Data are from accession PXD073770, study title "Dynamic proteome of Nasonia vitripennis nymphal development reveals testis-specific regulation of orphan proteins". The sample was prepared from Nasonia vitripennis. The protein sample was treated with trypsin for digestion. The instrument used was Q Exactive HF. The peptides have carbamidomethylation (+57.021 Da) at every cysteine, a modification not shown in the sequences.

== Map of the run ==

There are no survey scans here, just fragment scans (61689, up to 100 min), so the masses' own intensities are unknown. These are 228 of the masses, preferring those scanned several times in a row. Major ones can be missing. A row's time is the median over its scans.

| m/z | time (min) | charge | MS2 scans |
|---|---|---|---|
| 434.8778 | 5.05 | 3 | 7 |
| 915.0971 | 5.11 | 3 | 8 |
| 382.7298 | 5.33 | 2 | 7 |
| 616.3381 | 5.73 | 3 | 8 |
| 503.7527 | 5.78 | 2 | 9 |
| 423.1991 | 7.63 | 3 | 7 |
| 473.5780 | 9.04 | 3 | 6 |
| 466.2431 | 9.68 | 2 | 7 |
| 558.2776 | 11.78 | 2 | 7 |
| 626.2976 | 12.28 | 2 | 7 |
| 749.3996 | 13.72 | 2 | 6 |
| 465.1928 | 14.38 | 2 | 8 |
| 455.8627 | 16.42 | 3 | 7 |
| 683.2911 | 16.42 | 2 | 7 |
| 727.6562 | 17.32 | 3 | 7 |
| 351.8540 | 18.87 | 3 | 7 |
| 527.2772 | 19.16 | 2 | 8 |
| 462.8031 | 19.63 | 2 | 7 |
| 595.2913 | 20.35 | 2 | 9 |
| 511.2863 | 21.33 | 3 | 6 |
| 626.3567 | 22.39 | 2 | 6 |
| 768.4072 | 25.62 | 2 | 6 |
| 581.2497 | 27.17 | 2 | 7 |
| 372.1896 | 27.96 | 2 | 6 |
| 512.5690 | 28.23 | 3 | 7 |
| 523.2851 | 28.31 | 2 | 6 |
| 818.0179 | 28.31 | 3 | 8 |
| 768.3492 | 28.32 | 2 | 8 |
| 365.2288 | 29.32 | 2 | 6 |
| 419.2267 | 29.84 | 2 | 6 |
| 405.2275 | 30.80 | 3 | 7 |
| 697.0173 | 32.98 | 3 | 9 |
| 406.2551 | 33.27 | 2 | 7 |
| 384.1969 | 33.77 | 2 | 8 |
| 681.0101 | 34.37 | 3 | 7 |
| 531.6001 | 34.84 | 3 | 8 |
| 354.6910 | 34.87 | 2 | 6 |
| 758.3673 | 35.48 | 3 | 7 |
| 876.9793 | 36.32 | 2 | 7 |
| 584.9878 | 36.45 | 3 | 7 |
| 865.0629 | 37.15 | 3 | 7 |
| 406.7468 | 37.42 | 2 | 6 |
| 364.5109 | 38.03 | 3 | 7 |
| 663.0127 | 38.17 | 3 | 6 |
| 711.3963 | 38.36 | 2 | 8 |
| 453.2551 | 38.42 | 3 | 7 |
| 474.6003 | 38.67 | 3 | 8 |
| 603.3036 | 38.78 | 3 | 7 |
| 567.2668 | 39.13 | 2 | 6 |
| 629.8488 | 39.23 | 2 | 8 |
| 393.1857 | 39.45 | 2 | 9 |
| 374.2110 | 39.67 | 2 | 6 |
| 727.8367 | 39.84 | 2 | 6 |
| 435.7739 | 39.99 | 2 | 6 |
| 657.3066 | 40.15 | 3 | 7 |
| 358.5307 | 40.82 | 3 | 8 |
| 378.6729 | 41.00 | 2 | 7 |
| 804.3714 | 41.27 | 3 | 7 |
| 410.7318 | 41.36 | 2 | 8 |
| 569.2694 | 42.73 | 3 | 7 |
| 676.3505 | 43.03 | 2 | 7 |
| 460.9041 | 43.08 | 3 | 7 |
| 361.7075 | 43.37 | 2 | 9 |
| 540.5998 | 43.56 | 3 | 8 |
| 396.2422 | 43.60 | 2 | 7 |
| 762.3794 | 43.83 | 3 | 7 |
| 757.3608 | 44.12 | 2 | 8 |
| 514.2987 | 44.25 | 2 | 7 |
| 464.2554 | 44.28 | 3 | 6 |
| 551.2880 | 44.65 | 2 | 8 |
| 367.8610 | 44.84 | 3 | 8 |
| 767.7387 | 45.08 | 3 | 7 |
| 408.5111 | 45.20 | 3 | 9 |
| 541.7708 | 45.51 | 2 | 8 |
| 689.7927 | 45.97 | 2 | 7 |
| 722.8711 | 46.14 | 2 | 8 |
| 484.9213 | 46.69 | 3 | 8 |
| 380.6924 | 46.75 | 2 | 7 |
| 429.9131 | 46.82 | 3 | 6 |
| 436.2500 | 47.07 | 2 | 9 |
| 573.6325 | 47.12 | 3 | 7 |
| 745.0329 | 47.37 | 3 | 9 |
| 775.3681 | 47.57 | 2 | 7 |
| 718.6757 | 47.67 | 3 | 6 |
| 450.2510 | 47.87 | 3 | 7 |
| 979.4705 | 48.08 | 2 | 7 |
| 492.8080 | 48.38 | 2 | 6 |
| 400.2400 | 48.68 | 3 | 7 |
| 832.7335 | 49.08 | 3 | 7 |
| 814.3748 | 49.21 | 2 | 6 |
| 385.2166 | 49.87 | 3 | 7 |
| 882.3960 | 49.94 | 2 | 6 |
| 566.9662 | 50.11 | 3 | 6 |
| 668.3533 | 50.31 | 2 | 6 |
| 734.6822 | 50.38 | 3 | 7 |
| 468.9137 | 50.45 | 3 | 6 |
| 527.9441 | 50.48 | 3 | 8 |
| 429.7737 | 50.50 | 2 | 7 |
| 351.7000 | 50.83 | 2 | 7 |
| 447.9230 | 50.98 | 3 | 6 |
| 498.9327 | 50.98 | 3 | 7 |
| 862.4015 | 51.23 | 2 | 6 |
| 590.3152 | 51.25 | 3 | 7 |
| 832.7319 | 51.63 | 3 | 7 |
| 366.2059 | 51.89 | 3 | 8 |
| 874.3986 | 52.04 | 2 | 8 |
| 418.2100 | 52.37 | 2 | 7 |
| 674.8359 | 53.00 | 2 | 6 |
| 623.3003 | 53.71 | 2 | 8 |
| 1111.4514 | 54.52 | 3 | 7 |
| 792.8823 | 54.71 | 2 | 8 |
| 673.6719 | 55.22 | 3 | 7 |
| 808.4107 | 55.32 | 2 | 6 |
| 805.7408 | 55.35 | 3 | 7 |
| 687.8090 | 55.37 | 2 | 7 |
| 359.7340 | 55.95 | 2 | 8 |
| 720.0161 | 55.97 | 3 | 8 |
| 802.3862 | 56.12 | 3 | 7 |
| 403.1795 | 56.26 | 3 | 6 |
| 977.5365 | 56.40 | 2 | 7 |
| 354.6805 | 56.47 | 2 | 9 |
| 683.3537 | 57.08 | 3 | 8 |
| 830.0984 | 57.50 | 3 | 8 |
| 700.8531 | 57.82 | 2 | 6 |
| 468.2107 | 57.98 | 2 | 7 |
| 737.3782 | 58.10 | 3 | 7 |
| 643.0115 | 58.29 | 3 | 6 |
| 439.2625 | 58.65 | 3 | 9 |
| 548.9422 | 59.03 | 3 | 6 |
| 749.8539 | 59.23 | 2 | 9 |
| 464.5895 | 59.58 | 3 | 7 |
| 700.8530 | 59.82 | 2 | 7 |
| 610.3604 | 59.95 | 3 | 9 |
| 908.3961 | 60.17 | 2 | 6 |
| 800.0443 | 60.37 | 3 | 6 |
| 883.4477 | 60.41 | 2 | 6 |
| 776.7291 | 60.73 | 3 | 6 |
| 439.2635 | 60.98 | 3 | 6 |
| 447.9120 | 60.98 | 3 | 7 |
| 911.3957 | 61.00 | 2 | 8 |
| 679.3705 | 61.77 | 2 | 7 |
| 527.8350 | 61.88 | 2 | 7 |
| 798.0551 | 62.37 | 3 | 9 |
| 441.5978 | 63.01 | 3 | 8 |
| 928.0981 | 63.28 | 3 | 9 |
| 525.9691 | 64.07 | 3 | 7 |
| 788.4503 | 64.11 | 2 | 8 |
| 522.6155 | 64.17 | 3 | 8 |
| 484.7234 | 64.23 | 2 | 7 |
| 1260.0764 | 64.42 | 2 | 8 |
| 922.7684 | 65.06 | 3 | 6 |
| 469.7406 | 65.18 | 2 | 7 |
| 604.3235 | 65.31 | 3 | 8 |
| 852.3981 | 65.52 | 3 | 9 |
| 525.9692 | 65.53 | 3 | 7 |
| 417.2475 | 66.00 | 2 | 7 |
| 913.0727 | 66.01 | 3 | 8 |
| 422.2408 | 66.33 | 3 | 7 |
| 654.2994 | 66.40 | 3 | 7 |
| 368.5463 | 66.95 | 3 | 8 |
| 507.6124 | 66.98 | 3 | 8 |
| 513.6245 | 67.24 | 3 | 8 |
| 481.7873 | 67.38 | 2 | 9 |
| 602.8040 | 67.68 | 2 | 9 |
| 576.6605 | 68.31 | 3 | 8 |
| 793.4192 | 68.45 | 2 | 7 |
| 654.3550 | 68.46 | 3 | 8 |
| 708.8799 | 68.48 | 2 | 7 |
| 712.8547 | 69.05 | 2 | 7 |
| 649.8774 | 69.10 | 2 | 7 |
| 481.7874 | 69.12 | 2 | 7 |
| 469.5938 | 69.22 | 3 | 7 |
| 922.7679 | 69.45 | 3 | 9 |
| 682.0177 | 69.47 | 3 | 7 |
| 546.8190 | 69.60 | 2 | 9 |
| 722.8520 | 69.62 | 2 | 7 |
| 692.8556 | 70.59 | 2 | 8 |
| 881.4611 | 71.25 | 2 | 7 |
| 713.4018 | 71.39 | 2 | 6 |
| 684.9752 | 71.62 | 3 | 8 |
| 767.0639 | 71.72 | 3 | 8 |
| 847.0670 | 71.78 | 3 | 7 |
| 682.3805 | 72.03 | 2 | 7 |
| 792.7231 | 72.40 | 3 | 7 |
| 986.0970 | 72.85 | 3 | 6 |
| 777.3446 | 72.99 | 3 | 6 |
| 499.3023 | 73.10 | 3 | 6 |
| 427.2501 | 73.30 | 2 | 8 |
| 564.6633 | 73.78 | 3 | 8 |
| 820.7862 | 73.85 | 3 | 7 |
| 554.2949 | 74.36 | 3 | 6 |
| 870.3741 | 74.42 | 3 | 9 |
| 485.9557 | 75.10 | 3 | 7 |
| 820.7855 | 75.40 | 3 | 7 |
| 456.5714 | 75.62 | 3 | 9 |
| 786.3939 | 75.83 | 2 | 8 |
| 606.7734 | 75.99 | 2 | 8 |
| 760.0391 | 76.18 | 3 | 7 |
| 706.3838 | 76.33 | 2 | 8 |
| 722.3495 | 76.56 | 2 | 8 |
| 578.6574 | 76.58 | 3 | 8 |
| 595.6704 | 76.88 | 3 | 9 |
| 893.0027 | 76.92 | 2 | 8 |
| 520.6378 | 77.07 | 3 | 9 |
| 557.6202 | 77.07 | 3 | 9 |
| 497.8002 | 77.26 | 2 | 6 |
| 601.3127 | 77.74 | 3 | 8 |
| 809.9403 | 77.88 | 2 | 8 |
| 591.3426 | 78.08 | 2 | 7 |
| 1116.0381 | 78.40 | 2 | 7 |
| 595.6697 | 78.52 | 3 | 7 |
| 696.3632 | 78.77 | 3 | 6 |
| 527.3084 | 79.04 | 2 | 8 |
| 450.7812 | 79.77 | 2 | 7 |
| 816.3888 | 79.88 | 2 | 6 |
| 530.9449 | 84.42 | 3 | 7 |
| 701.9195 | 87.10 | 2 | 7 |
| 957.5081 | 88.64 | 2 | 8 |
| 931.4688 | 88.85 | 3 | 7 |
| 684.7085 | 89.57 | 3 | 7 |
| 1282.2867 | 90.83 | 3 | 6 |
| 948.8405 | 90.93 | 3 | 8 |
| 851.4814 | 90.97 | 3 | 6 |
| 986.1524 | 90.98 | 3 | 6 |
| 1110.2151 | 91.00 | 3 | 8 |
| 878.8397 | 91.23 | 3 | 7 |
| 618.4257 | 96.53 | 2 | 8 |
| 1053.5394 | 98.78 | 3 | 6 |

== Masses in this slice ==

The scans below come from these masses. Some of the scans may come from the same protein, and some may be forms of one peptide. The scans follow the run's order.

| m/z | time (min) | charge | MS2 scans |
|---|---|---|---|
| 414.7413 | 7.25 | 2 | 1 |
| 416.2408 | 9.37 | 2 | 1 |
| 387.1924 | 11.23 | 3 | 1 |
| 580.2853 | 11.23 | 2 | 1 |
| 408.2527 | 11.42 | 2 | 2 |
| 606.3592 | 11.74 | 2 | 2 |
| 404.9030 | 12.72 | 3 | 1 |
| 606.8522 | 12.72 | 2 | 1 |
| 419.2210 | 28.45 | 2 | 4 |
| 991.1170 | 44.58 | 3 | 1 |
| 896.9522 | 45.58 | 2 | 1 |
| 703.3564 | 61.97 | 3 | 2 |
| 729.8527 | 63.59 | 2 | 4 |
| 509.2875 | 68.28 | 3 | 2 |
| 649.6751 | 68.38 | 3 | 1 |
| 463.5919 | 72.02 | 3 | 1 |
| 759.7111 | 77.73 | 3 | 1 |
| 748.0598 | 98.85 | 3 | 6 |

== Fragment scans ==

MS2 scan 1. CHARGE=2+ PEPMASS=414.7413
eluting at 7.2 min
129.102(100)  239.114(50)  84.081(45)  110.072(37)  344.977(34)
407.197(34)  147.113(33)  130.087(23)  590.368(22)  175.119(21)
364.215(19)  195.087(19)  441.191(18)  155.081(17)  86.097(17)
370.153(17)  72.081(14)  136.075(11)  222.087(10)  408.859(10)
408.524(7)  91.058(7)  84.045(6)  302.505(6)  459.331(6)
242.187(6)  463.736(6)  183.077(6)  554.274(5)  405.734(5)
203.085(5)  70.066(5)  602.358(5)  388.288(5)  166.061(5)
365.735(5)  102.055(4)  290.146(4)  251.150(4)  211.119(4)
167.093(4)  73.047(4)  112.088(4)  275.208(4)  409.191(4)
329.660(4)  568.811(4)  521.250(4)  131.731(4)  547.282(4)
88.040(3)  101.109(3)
Assignments:
147.113	y1 +K
275.208	y2 +K
388.288	y3 +L
459.331	y4 +A
590.368	y5 +M
364.215	y6++ +H
239.114	b2 +TH
370.153	b3 +M
441.191	b4 +A
554.274	b5 +L
129.102	y1-H2O
130.087	y1-NH3
211.119	a2
405.734	prec-H2O++
84.081	immonium K-NH3
86.097	immonium L/I
101.109	immonium K
110.072	immonium H
Best match: THMALKK, high

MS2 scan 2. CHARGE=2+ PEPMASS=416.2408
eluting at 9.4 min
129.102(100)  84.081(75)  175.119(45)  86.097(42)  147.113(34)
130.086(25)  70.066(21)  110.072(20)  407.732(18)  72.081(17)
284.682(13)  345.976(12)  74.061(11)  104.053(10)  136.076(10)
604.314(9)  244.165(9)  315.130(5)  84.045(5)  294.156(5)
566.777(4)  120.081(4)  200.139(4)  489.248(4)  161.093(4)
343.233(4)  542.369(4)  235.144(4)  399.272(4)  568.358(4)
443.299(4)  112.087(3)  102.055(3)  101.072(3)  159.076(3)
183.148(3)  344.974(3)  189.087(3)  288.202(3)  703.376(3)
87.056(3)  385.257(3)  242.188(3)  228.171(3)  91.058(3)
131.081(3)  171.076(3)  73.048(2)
Assignments:
147.113	y1 +K
343.233	y3 +PV
604.314	y5 +CT
703.376	y6 +V
228.171	b2 +KV
489.248	b4 +CT
129.102	y1-H2O
130.086	y1-NH3
407.732	prec-NH3++
70.066	immonium P
72.081	immonium V
74.061	immonium T
84.081	immonium K-NH3
Best match: KVCTPVK, fairly high

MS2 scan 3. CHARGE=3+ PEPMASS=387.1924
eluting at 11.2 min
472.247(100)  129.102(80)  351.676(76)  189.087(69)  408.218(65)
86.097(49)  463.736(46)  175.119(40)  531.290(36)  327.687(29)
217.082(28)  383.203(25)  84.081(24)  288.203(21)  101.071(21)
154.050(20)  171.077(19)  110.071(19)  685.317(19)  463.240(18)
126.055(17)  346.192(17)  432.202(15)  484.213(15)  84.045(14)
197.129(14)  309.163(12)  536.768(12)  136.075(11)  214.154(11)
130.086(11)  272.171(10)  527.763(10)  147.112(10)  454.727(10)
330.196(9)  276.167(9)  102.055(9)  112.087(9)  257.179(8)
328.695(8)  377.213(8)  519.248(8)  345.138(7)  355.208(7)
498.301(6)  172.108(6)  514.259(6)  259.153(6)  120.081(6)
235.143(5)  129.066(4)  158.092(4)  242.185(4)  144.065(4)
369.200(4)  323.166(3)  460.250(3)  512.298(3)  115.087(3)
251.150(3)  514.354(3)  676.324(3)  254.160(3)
Assignments:
175.119	y1 +R
432.202	y3 +PC
323.166	y5++ +GR
351.676	y6++ +G
408.218	y7++ +I
472.247	y8++ +Q
536.768	y9++ +E
217.082	b2 +SE
345.138	b3 +Q
158.092	y1-NH3
685.317	y6-NH3
463.736	y8-NH3++
527.763	y9-H2O++
189.087	a2
254.160	internal-RP
84.045	immonium E-H2O
86.097	immonium L/I
101.071	immonium Q
102.055	immonium E
112.087	immonium R-NH3
Best match: SEQIGGRPCR, high

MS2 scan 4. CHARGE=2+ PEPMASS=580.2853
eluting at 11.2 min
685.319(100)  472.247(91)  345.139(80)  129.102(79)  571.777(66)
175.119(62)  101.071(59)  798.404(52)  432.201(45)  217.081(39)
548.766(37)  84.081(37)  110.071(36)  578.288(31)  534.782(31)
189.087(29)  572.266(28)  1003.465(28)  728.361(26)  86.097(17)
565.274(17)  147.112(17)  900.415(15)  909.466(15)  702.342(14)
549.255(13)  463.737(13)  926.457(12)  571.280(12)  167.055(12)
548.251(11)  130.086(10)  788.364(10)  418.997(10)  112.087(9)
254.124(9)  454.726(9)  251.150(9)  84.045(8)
Same neutral mass as scan 3, in a different charge state and at about the same time. Recurring here: that scan's b2, b3, y1, y3 and y8++.
Assignments:
175.119	y1 +R
432.201	y3 +PC
702.342	y6 +GGR
472.247	y8++ +QI
217.081	b2 +SE
345.139	b3 +Q
572.266	b6 +IGG
728.361	b7 +R
685.319	y6-NH3
798.404	y7-NH3
926.457	y8-NH3
463.737	y8-NH3++
189.087	a2
571.280	prec-H2O++
84.045	immonium E-H2O
86.097	immonium L/I
101.071	immonium Q
112.087	immonium R-NH3
Best match: SEQIGGRPCR, high

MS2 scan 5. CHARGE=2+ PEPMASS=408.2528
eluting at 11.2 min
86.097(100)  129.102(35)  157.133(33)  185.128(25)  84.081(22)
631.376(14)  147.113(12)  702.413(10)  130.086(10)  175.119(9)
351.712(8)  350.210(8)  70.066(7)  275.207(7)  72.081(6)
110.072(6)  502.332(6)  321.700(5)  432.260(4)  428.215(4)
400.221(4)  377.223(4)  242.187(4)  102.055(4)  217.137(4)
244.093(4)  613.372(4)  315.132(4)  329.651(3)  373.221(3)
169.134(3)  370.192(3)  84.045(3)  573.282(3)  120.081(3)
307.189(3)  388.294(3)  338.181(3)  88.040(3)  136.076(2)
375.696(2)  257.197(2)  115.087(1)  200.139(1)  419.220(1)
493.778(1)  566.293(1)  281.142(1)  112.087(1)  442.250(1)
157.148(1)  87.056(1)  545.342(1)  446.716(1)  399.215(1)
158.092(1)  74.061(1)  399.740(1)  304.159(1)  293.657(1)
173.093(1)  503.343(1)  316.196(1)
Assignments:
147.113	y1 +K
275.207	y2 +K
388.294	y3 +L
502.332	y4 +N
631.376	y5 +E
316.196	y5++
702.413	y6 +A
351.712	y6++
185.128	b2 +LA
428.215	b4 +EN
129.102	y1-H2O
130.086	y1-NH3
257.197	y2-H2O
613.372	y5-H2O
307.189	y5-H2O++
157.133	a2
400.221	a4
399.740	prec-NH3++
242.187	internal-LK
244.093	internal-EN
315.132	internal-AEN
84.045	immonium E-H2O
84.081	immonium K-NH3
86.097	immonium L/I
87.056	immonium N
102.055	immonium E
Best match: LAENLKK, high

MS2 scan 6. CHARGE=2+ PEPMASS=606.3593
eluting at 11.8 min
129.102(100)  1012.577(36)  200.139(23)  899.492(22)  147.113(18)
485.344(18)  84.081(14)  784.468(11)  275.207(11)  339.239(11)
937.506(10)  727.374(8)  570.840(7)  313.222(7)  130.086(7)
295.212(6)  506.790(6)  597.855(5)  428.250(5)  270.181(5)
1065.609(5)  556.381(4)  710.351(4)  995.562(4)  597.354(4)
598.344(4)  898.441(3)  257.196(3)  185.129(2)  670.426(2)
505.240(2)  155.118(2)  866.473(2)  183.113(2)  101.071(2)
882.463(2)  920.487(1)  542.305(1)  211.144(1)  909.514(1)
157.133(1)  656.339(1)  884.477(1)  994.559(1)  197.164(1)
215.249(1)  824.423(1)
Assignments:
147.113	y1 +K
275.207	y2 +K
485.344	y4 +PL
556.381	y5 +A
670.426	y6 +N
784.468	y7 +N
899.492	y8 +D
1012.577	y9 +L
506.790	y9++
570.840	y10++ +K
200.139	b2 +AK
313.222	b3 +L
428.250	b4 +D
656.339	b6 +NN
727.374	b7 +A
824.423	b8 +P
937.506	b9 +L
1065.609	b10 +K
129.102	y1-H2O
130.086	y1-NH3
257.196	y2-H2O
270.181	y5-NH3++
882.463	y8-NH3
994.559	y9-H2O
183.113	b2-NH3
295.212	b3-H2O
710.351	b7-NH3
920.487	b9-NH3
909.514	a9
597.354	prec-H2O++
211.144	internal-PL
339.239	internal-PLK
84.081	immonium K-NH3
597.855	prec-H2O++ isotope
Best match: AKLDNNAPLKK, high

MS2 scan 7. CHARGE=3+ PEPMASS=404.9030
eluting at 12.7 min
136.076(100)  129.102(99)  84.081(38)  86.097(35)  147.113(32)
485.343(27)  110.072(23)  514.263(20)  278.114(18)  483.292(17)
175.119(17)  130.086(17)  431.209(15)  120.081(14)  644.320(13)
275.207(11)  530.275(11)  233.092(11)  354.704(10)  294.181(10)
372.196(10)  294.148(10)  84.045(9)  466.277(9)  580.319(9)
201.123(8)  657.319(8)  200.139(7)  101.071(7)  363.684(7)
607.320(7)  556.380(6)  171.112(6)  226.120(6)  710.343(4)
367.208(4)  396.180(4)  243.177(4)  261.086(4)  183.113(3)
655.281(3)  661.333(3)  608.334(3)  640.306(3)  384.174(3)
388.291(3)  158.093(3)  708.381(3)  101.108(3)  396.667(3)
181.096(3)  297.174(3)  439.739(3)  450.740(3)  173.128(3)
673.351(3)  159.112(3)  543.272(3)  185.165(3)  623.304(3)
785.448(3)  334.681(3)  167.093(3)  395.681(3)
Relative to scan 6, this peptide measures about 0.98 Da heavier. Shared peaks include that scan's b2, y1, y2, y4 and y5. Moved by the same mass: scan 6's b6 to 657.319, y7 to 785.448.
Assignments:
147.113	y1 +K
275.207	y2 +K
388.291	y3 +L
485.343	y4 +P
243.177	y4++
556.380	y5 +A
785.448	y7 +N[+0.9840]N
450.740	y8++ +D
200.139	b2 +AK
543.272	b5 +LDN[+0.9840]
657.319	b6 +N
129.102	y1-H2O
130.086	y1-NH3
183.113	b2-NH3
710.343	b7-H2O
84.081	immonium K-NH3
86.097	immonium L/I
101.108	immonium K
Best match: AKLDN[+0.9840]NAPLKK, medium / AKLDNN[+0.9840]APLKK, very low
Too few site-determining ions to place the modification firmly.

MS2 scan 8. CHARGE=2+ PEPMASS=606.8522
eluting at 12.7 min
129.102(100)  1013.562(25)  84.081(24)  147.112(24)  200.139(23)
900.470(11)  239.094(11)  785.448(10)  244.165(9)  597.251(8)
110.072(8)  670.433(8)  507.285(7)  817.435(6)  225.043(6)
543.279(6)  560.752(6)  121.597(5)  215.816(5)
Compared with scan 6, this peptide measures about 0.99 Da heavier. The peaks in common include scan 6's b2, y1 and y6. Moved by the same mass, divided by the ion's charge: scan 6's y7 to 785.448, y8 to 900.470, y9 to 1013.562, y9++ to 507.285.
Assignments:
147.112	y1 +K
670.433	y6
785.448	y7 +N[+0.9840]
900.470	y8 +D
1013.562	y9 +L
507.285	y9++
200.139	b2 +AK
543.279	b5 +LDN[+0.9840]
129.102	y1-H2O
84.081	immonium K-NH3
Best match: AKLDN[+0.9840]NAPLKK, fairly high

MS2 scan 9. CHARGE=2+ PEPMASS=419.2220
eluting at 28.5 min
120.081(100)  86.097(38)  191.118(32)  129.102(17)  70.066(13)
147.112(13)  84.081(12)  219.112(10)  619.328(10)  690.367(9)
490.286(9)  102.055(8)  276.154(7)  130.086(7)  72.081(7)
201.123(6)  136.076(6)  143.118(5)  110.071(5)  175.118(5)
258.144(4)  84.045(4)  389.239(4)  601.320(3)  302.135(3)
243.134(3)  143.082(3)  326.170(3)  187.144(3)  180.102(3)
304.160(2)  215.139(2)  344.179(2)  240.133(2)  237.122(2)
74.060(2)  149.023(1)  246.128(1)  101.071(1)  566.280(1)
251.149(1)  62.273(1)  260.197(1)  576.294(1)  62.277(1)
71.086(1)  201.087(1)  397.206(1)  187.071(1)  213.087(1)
Assignments:
147.112	y1 +K
276.154	y2 +E
389.239	y3 +L
490.286	y4 +T
619.328	y5 +E
690.367	y6 +A
219.112	b2 +FA
129.102	y1-H2O
130.086	y1-NH3
258.144	y2-H2O
601.320	y5-H2O
191.118	a2
187.144	internal-TL-CO
201.087	internal-AE
215.139	internal-TL
243.134	internal-LE
302.135	internal-AET
326.170	internal-ETL-H2O
344.179	internal-ETL
74.060	immonium T
84.045	immonium E-H2O
84.081	immonium K-NH3
86.097	immonium L/I
102.055	immonium E
120.081	immonium F
Best match: FAETLEK, high

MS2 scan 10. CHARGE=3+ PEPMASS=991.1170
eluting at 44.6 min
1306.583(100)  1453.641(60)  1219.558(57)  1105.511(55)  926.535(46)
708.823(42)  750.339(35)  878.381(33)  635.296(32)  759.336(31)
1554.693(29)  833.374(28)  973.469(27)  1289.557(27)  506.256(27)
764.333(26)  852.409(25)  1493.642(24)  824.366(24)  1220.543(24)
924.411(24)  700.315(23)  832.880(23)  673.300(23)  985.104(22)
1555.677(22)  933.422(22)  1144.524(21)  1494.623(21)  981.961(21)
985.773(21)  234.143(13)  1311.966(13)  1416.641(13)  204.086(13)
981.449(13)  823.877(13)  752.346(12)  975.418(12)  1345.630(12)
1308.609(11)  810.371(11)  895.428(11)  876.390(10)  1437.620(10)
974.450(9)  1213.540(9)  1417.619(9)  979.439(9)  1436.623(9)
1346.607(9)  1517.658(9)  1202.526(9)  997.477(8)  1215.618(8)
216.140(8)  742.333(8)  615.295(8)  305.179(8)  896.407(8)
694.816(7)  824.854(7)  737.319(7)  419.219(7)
Assignments:
234.143	y2 +SK
305.179	y3 +A
419.219	y4 +N
506.256	y5 +S
635.296	y6 +E
764.333	y7 +E
878.381	y8 +N
1105.511	y10 +LN
1219.558	y11 +N
1306.583	y12 +S
1453.641	y13 +F
1554.693	y14 +T
615.295	b5
752.346	b6 +H
896.407	b8 +GS
997.477	b9 +T
1144.524	b10 +F
673.300	b12++ +SN
1416.641	b13 +A
708.823	b13++
1517.658	b14 +T
759.336	b14++
832.880	b15++ +F
876.390	b16++ +S
933.422	b17++ +N
975.418	y9-NH3
1202.526	y11-NH3
1289.557	y12-NH3
1436.623	y13-NH3
979.439	b9-H2O
1213.540	b11-H2O
700.315	b13-NH3++
750.339	b14-H2O++
823.877	b15-H2O++
824.366	b15-NH3++
924.411	b17-H2O++
981.449	b18-NH3++
985.104	prec-NH3+++
1437.620	y13-NH3 isotope
Best match: KEEIDHGSTFSNATFSNLNNEESNASK isolated at M+1, high

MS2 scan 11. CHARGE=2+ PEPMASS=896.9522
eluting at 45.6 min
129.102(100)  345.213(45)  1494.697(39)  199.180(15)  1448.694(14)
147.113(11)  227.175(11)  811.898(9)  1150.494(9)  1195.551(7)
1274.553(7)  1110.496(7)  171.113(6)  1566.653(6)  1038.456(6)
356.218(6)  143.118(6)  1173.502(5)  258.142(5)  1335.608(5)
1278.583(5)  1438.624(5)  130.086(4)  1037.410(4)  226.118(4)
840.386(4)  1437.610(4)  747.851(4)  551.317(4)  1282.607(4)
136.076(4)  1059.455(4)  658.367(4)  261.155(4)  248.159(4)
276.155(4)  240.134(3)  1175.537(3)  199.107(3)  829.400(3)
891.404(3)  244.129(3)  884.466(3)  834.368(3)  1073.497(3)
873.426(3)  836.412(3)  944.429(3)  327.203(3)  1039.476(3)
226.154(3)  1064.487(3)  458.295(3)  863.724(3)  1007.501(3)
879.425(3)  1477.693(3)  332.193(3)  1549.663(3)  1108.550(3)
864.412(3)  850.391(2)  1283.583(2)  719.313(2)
Assignments:
147.113	y1 +K
248.159	y2 +T
345.213	y3 +P
458.295	y4 +I
658.367	y6 +EA
1007.501	y9 +SFD
1108.550	y10 +T
1282.607	y12 +SS
1494.697	y14 +PD
747.851	y14++
811.898	y15++ +K
171.113	b2 +GL
873.426	b9
1335.608	b13
1448.694	b14 +I
129.102	y1-H2O
130.086	y1-NH3
327.203	y3-H2O
143.118	a2
Best match: GLKPDSSTSFDEAIPTK, high

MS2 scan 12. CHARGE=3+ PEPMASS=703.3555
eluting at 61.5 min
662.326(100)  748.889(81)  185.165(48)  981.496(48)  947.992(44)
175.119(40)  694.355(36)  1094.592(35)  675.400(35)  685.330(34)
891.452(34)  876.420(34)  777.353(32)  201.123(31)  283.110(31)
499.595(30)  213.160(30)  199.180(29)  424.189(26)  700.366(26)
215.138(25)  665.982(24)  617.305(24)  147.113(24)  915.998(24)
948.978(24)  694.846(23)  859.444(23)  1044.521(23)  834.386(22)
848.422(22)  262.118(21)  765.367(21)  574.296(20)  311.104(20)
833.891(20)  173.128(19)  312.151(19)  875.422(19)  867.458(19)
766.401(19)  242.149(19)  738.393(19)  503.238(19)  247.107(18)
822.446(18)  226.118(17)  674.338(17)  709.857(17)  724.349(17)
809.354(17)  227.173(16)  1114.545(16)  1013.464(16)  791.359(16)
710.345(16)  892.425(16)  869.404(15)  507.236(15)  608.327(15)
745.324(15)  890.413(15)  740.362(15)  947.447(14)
Assignments: none made
Best match: not identified

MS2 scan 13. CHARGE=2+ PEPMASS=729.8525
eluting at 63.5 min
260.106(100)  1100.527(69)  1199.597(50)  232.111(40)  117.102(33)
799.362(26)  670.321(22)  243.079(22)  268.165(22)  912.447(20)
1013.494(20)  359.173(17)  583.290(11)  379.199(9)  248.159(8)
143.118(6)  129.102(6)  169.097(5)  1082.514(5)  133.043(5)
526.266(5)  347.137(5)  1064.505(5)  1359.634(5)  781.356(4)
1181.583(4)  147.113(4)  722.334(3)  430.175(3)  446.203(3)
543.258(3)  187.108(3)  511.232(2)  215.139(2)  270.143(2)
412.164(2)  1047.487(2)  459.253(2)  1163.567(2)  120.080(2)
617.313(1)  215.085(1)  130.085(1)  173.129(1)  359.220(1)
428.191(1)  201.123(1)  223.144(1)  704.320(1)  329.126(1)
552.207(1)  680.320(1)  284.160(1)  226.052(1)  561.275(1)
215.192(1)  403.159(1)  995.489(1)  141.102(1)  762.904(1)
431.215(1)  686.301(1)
Assignments:
147.113	y1 +K
248.159	y2 +T
379.199	y3 +M
526.266	y4 +F
583.290	y5 +G
670.321	y6 +S
799.362	y7 +E
912.447	y8 +I
1013.494	y9 +T
1100.527	y10 +S
1199.597	y11 +V
1359.634	y12 +C
680.320	y12++
260.106	b2 +VC
359.173	b3 +V
446.203	b4 +S
129.102	y1-H2O
130.085	y1-NH3
781.356	y7-H2O
995.489	y9-H2O
1082.514	y10-H2O
1181.583	y11-H2O
428.191	b4-H2O
232.111	a2
169.097	internal-VS-H2O
187.108	internal-VS
215.139	internal-TI
329.126	internal-CVS-H2O
347.137	internal-CVS
431.215	internal-STIE
120.080	immonium F
133.043	immonium C(cam)
Best match: VCVSTIESGFMTK, high

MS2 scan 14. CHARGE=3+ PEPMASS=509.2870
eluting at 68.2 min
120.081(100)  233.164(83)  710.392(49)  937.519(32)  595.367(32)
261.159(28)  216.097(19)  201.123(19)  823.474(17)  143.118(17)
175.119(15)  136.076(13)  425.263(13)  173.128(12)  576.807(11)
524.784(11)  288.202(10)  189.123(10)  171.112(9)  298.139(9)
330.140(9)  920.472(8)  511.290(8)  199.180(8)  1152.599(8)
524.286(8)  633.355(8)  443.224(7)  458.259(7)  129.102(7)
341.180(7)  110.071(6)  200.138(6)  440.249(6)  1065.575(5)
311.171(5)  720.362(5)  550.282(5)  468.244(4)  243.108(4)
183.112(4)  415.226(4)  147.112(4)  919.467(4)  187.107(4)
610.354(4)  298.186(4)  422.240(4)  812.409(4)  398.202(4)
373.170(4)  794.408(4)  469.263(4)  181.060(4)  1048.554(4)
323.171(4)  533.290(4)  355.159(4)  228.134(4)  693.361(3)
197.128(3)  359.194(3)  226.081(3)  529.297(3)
Assignments:
175.119	y1 +R
288.202	y2 +L
425.263	y3 +H
595.367	y5 +GL
298.186	y5++
710.392	y6 +D
823.474	y7 +I
937.519	y8 +N
469.263	y8++
1065.575	y9 +Q
533.290	y9++
1152.599	y10 +S
576.807	y10++
633.355	y11++ +I
261.159	b2 +FI
693.361	y6-NH3
1048.554	y9-NH3
524.286	y9-H2O++
524.784	y9-NH3++
233.164	a2
143.118	internal-GL-CO
171.112	internal-GL
173.128	internal-IS-CO
183.112	internal-IS-H2O
200.138	internal-NI-CO
201.123	internal-IS
216.097	internal-SQ
228.134	internal-NI
243.108	internal-QN
330.140	internal-SQN
443.224	internal-ISQN
110.071	immonium H
120.081	immonium F
Best match: FIISQNIDGLHLR, high

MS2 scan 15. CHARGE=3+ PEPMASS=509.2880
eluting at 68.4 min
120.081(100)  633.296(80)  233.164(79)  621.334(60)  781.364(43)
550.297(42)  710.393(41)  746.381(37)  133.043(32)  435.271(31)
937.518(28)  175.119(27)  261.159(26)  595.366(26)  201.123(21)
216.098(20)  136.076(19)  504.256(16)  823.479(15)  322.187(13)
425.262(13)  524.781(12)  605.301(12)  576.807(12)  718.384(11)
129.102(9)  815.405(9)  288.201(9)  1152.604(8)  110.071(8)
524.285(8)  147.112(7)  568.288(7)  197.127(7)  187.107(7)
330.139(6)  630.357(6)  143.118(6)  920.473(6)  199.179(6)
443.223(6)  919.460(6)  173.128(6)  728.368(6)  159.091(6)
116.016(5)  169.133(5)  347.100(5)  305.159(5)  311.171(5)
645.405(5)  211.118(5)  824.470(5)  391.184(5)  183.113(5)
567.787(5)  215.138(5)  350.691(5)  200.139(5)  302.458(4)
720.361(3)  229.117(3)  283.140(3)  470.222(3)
Same precursor as scan 14 and at about the same time. Recurring here: that scan's y2, y3, y5, y6, y7, y8, y10 and y10++.
Assignments:
175.119	y1 +R
288.201	y2 +L
425.262	y3 +H
595.366	y5 +GL
710.393	y6 +D
823.479	y7 +I
937.518	y8 +N
1152.604	y10 +SQ
576.807	y10++
261.159	b2 +FI
524.285	y9-H2O++
524.781	y9-NH3++
233.164	a2
173.128	internal-IS-CO
183.113	internal-IS-H2O
201.123	internal-IS
216.098	internal-SQ
229.117	internal-ID
330.139	internal-SQN
443.223	internal-ISQN
110.071	immonium H
120.081	immonium F
Best match: FIISQNIDGLHLR, high

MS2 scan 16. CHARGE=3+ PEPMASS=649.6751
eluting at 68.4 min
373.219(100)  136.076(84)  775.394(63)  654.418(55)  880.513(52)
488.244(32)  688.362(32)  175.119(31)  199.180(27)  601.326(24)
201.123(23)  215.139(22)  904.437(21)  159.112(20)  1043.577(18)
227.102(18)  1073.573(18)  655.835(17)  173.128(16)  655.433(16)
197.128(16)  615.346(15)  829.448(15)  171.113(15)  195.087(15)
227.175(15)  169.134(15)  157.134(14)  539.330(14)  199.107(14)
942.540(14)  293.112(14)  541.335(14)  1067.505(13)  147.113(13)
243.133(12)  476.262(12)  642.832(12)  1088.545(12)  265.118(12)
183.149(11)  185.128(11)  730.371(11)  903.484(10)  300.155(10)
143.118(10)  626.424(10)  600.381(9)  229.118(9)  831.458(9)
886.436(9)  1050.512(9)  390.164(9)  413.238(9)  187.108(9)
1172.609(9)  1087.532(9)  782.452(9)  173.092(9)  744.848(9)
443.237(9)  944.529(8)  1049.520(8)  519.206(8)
Assignments:
175.119	y1 +R
373.219	y3 +PT
488.244	y4 +D
601.326	y5 +L
688.362	y6 +S
775.394	y7 +S
904.437	y8 +E
1067.505	y9 +Y
541.335	b5
654.418	b6 +I
880.513	b8 +PE
1043.577	b9 +Y
1172.609	b10 +E
626.424	a6
143.118	internal-LG-CO
171.113	internal-LG
173.128	internal-SL-CO
199.107	internal-PT
201.123	internal-SL
215.139	internal-LE-CO
227.102	internal-PE
229.118	internal-LD
243.133	internal-LE
265.118	internal-EY-CO
293.112	internal-EY
300.155	internal-GLE
390.164	internal-PEY
413.238	internal-LGLE
519.206	internal-PEYE
136.076	immonium Y
Best match: KLGLEIPEYESSLDPTR, high

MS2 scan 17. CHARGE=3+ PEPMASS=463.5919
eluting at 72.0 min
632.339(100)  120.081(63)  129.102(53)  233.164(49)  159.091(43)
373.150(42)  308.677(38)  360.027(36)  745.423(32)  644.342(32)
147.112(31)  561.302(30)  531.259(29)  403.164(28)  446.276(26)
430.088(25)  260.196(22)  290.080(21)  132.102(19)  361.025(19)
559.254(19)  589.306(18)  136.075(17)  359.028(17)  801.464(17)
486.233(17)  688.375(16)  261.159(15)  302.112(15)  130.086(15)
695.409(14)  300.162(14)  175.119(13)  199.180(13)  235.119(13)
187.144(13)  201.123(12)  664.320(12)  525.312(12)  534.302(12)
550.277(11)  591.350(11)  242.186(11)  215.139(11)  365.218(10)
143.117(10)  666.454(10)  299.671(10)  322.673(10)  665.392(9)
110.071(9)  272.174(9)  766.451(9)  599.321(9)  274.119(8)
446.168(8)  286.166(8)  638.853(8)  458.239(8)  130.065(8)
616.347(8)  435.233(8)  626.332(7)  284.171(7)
Assignments:
147.112	y1 +K
260.196	y2 +I
446.276	y3 +W
561.302	y4 +D
632.339	y5 +A
745.423	y6 +L
242.186	b2 +LK
531.259	b4 +CE
644.342	b5 +L
322.673	b5++
129.102	y1-H2O
130.086	y1-NH3
626.332	b5-H2O
616.347	a5
373.150	internal-ADW
403.164	internal-CEL
486.233	internal-LADW
159.091	immonium W
Best match: LKCELLADWIK, high

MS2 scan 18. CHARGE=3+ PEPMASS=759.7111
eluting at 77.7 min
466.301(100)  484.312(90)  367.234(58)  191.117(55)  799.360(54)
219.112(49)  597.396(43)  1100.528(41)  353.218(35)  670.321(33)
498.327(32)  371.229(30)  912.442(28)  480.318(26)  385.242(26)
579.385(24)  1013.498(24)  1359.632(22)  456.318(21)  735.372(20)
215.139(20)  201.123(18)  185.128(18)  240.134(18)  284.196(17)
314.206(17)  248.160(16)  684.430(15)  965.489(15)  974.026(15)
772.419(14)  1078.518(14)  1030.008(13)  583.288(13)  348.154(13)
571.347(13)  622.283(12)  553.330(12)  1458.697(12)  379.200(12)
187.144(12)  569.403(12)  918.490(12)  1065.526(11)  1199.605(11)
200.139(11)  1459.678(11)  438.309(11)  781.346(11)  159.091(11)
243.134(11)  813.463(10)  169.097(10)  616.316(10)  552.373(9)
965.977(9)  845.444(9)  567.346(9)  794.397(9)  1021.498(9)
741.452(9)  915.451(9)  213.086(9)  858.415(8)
Against scan 13, the neutral mass is about 818.42 Da heavier. Shared peaks include that scan's y5, y6, y7, y8, y9, y10, y11 and y12. Moved by the same mass: scan 13's b2 to 1078.518 (b9 here).
Assignments:
248.160	y2 +TK
379.200	y3 +M
583.288	y5 +GF
670.321	y6 +S
799.360	y7 +E
912.442	y8 +I
1013.498	y9 +T
1100.528	y10 +S
1199.605	y11 +V
1359.632	y12 +C
1458.697	y13 +V
858.415	y15++ +EK
965.489	y17++ +TL
1030.008	y18++ +E
1065.526	y19++ +A
219.112	b2 +FA
348.154	b3 +E
918.490	b8
1078.518	b9 +C
781.346	y7-H2O
1021.498	y18-NH3++
191.117	a2
353.218	internal-LEK-H2O
371.229	internal-LEK
Best match: FAETLEKVCVSTIESGFMTK, high

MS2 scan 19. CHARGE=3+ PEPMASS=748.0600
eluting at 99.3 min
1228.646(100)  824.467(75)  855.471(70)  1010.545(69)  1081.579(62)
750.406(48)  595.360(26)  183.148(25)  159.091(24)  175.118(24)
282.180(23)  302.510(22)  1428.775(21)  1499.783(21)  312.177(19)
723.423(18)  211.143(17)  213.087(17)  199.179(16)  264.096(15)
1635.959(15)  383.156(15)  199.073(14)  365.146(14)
Assignments:
175.118	y1 +R
312.177	y2 +H
595.360	y5 +GLL
723.423	y6 +Q
824.467	y7 +T
1010.545	y8 +W
1081.579	y9 +A
1228.646	y10 +F
1428.775	y12 +SI
1499.783	y13 +A
750.406	y13++
855.471	y15++ +PI
213.087	b2-H2O
183.148	internal-PI-CO
211.143	internal-PI
282.180	internal-PIA
159.091	immonium W
Best match: ETSTNPIASIFAWTQGLLHR, high

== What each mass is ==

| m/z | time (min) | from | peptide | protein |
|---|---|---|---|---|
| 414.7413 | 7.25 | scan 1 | THMALKK | protein acetyllysine N-acetyltransferase (A0A7M7QQM5) |
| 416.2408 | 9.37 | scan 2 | KVCTPVK | protein acetyllysine N-acetyltransferase (A0A7M7QQM5) |
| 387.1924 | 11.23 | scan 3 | SEQIGGRPCR | protein acetyllysine N-acetyltransferase (A0A7M7QQM5) |
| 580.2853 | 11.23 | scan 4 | SEQIGGRPCR | protein acetyllysine N-acetyltransferase (A0A7M7QQM5) |
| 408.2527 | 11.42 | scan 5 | LAENLKK | Isocitrate dehydrogenase [NADP] (A0A7M7GAJ9) |
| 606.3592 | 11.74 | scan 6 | AKLDNNAPLKK | Isocitrate dehydrogenase [NADP] (A0A7M7GAJ9) |
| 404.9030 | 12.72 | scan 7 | AKLDN[+0.9840]NAPLKK (site uncertain) | Isocitrate dehydrogenase [NADP] (A0A7M7GAJ9) |
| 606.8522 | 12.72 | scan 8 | AKLDN[+0.9840]NAPLKK | Isocitrate dehydrogenase [NADP] (A0A7M7GAJ9) |
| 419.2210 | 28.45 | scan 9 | FAETLEK | Isocitrate dehydrogenase [NADP] (A0A7M7GAJ9) |
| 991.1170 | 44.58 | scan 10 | KEEIDHGSTFSNATFSNLNNEESNASK isolated at M+1 | protein acetyllysine N-acetyltransferase (A0A7M7QQM5) |
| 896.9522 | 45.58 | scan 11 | GLKPDSSTSFDEAIPTK | protein acetyllysine N-acetyltransferase (A0A7M7QQM5) |
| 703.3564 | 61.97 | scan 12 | unassigned | - |
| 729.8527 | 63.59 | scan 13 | VCVSTIESGFMTK | Isocitrate dehydrogenase [NADP] (A0A7M7GAJ9) |
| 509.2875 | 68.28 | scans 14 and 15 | FIISQNIDGLHLR | protein acetyllysine N-acetyltransferase (A0A7M7QQM5) |
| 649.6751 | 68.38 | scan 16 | KLGLEIPEYESSLDPTR | protein acetyllysine N-acetyltransferase (A0A7M7QQM5) |
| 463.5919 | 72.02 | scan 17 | LKCELLADWIK | protein acetyllysine N-acetyltransferase (A0A7M7QQM5) |
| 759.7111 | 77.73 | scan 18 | FAETLEKVCVSTIESGFMTK | Isocitrate dehydrogenase [NADP] (A0A7M7GAJ9) |
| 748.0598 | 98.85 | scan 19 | ETSTNPIASIFAWTQGLLHR | Isocitrate dehydrogenase [NADP] (A0A7M7GAJ9) |

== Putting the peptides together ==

- Scans 1, 2, 3, 4, 10, 11, 14, 15, 16 and 17: 8 peptides of protein acetyllysine N-acetyltransferase (100113582, A0A7M7QQM5). These scans cover residues 32-42, 77-100, 109-121, 168-177, 267-283, 310-316 and 349-375 of its 403 residues.
- Scans 5, 6, 7, 8, 9, 13, 18 and 19: 6 peptides of Isocitrate dehydrogenase [NADP] (A0A7M7GAJ9). These scans cover residues 392-442 and 469-475 of its 479 residues.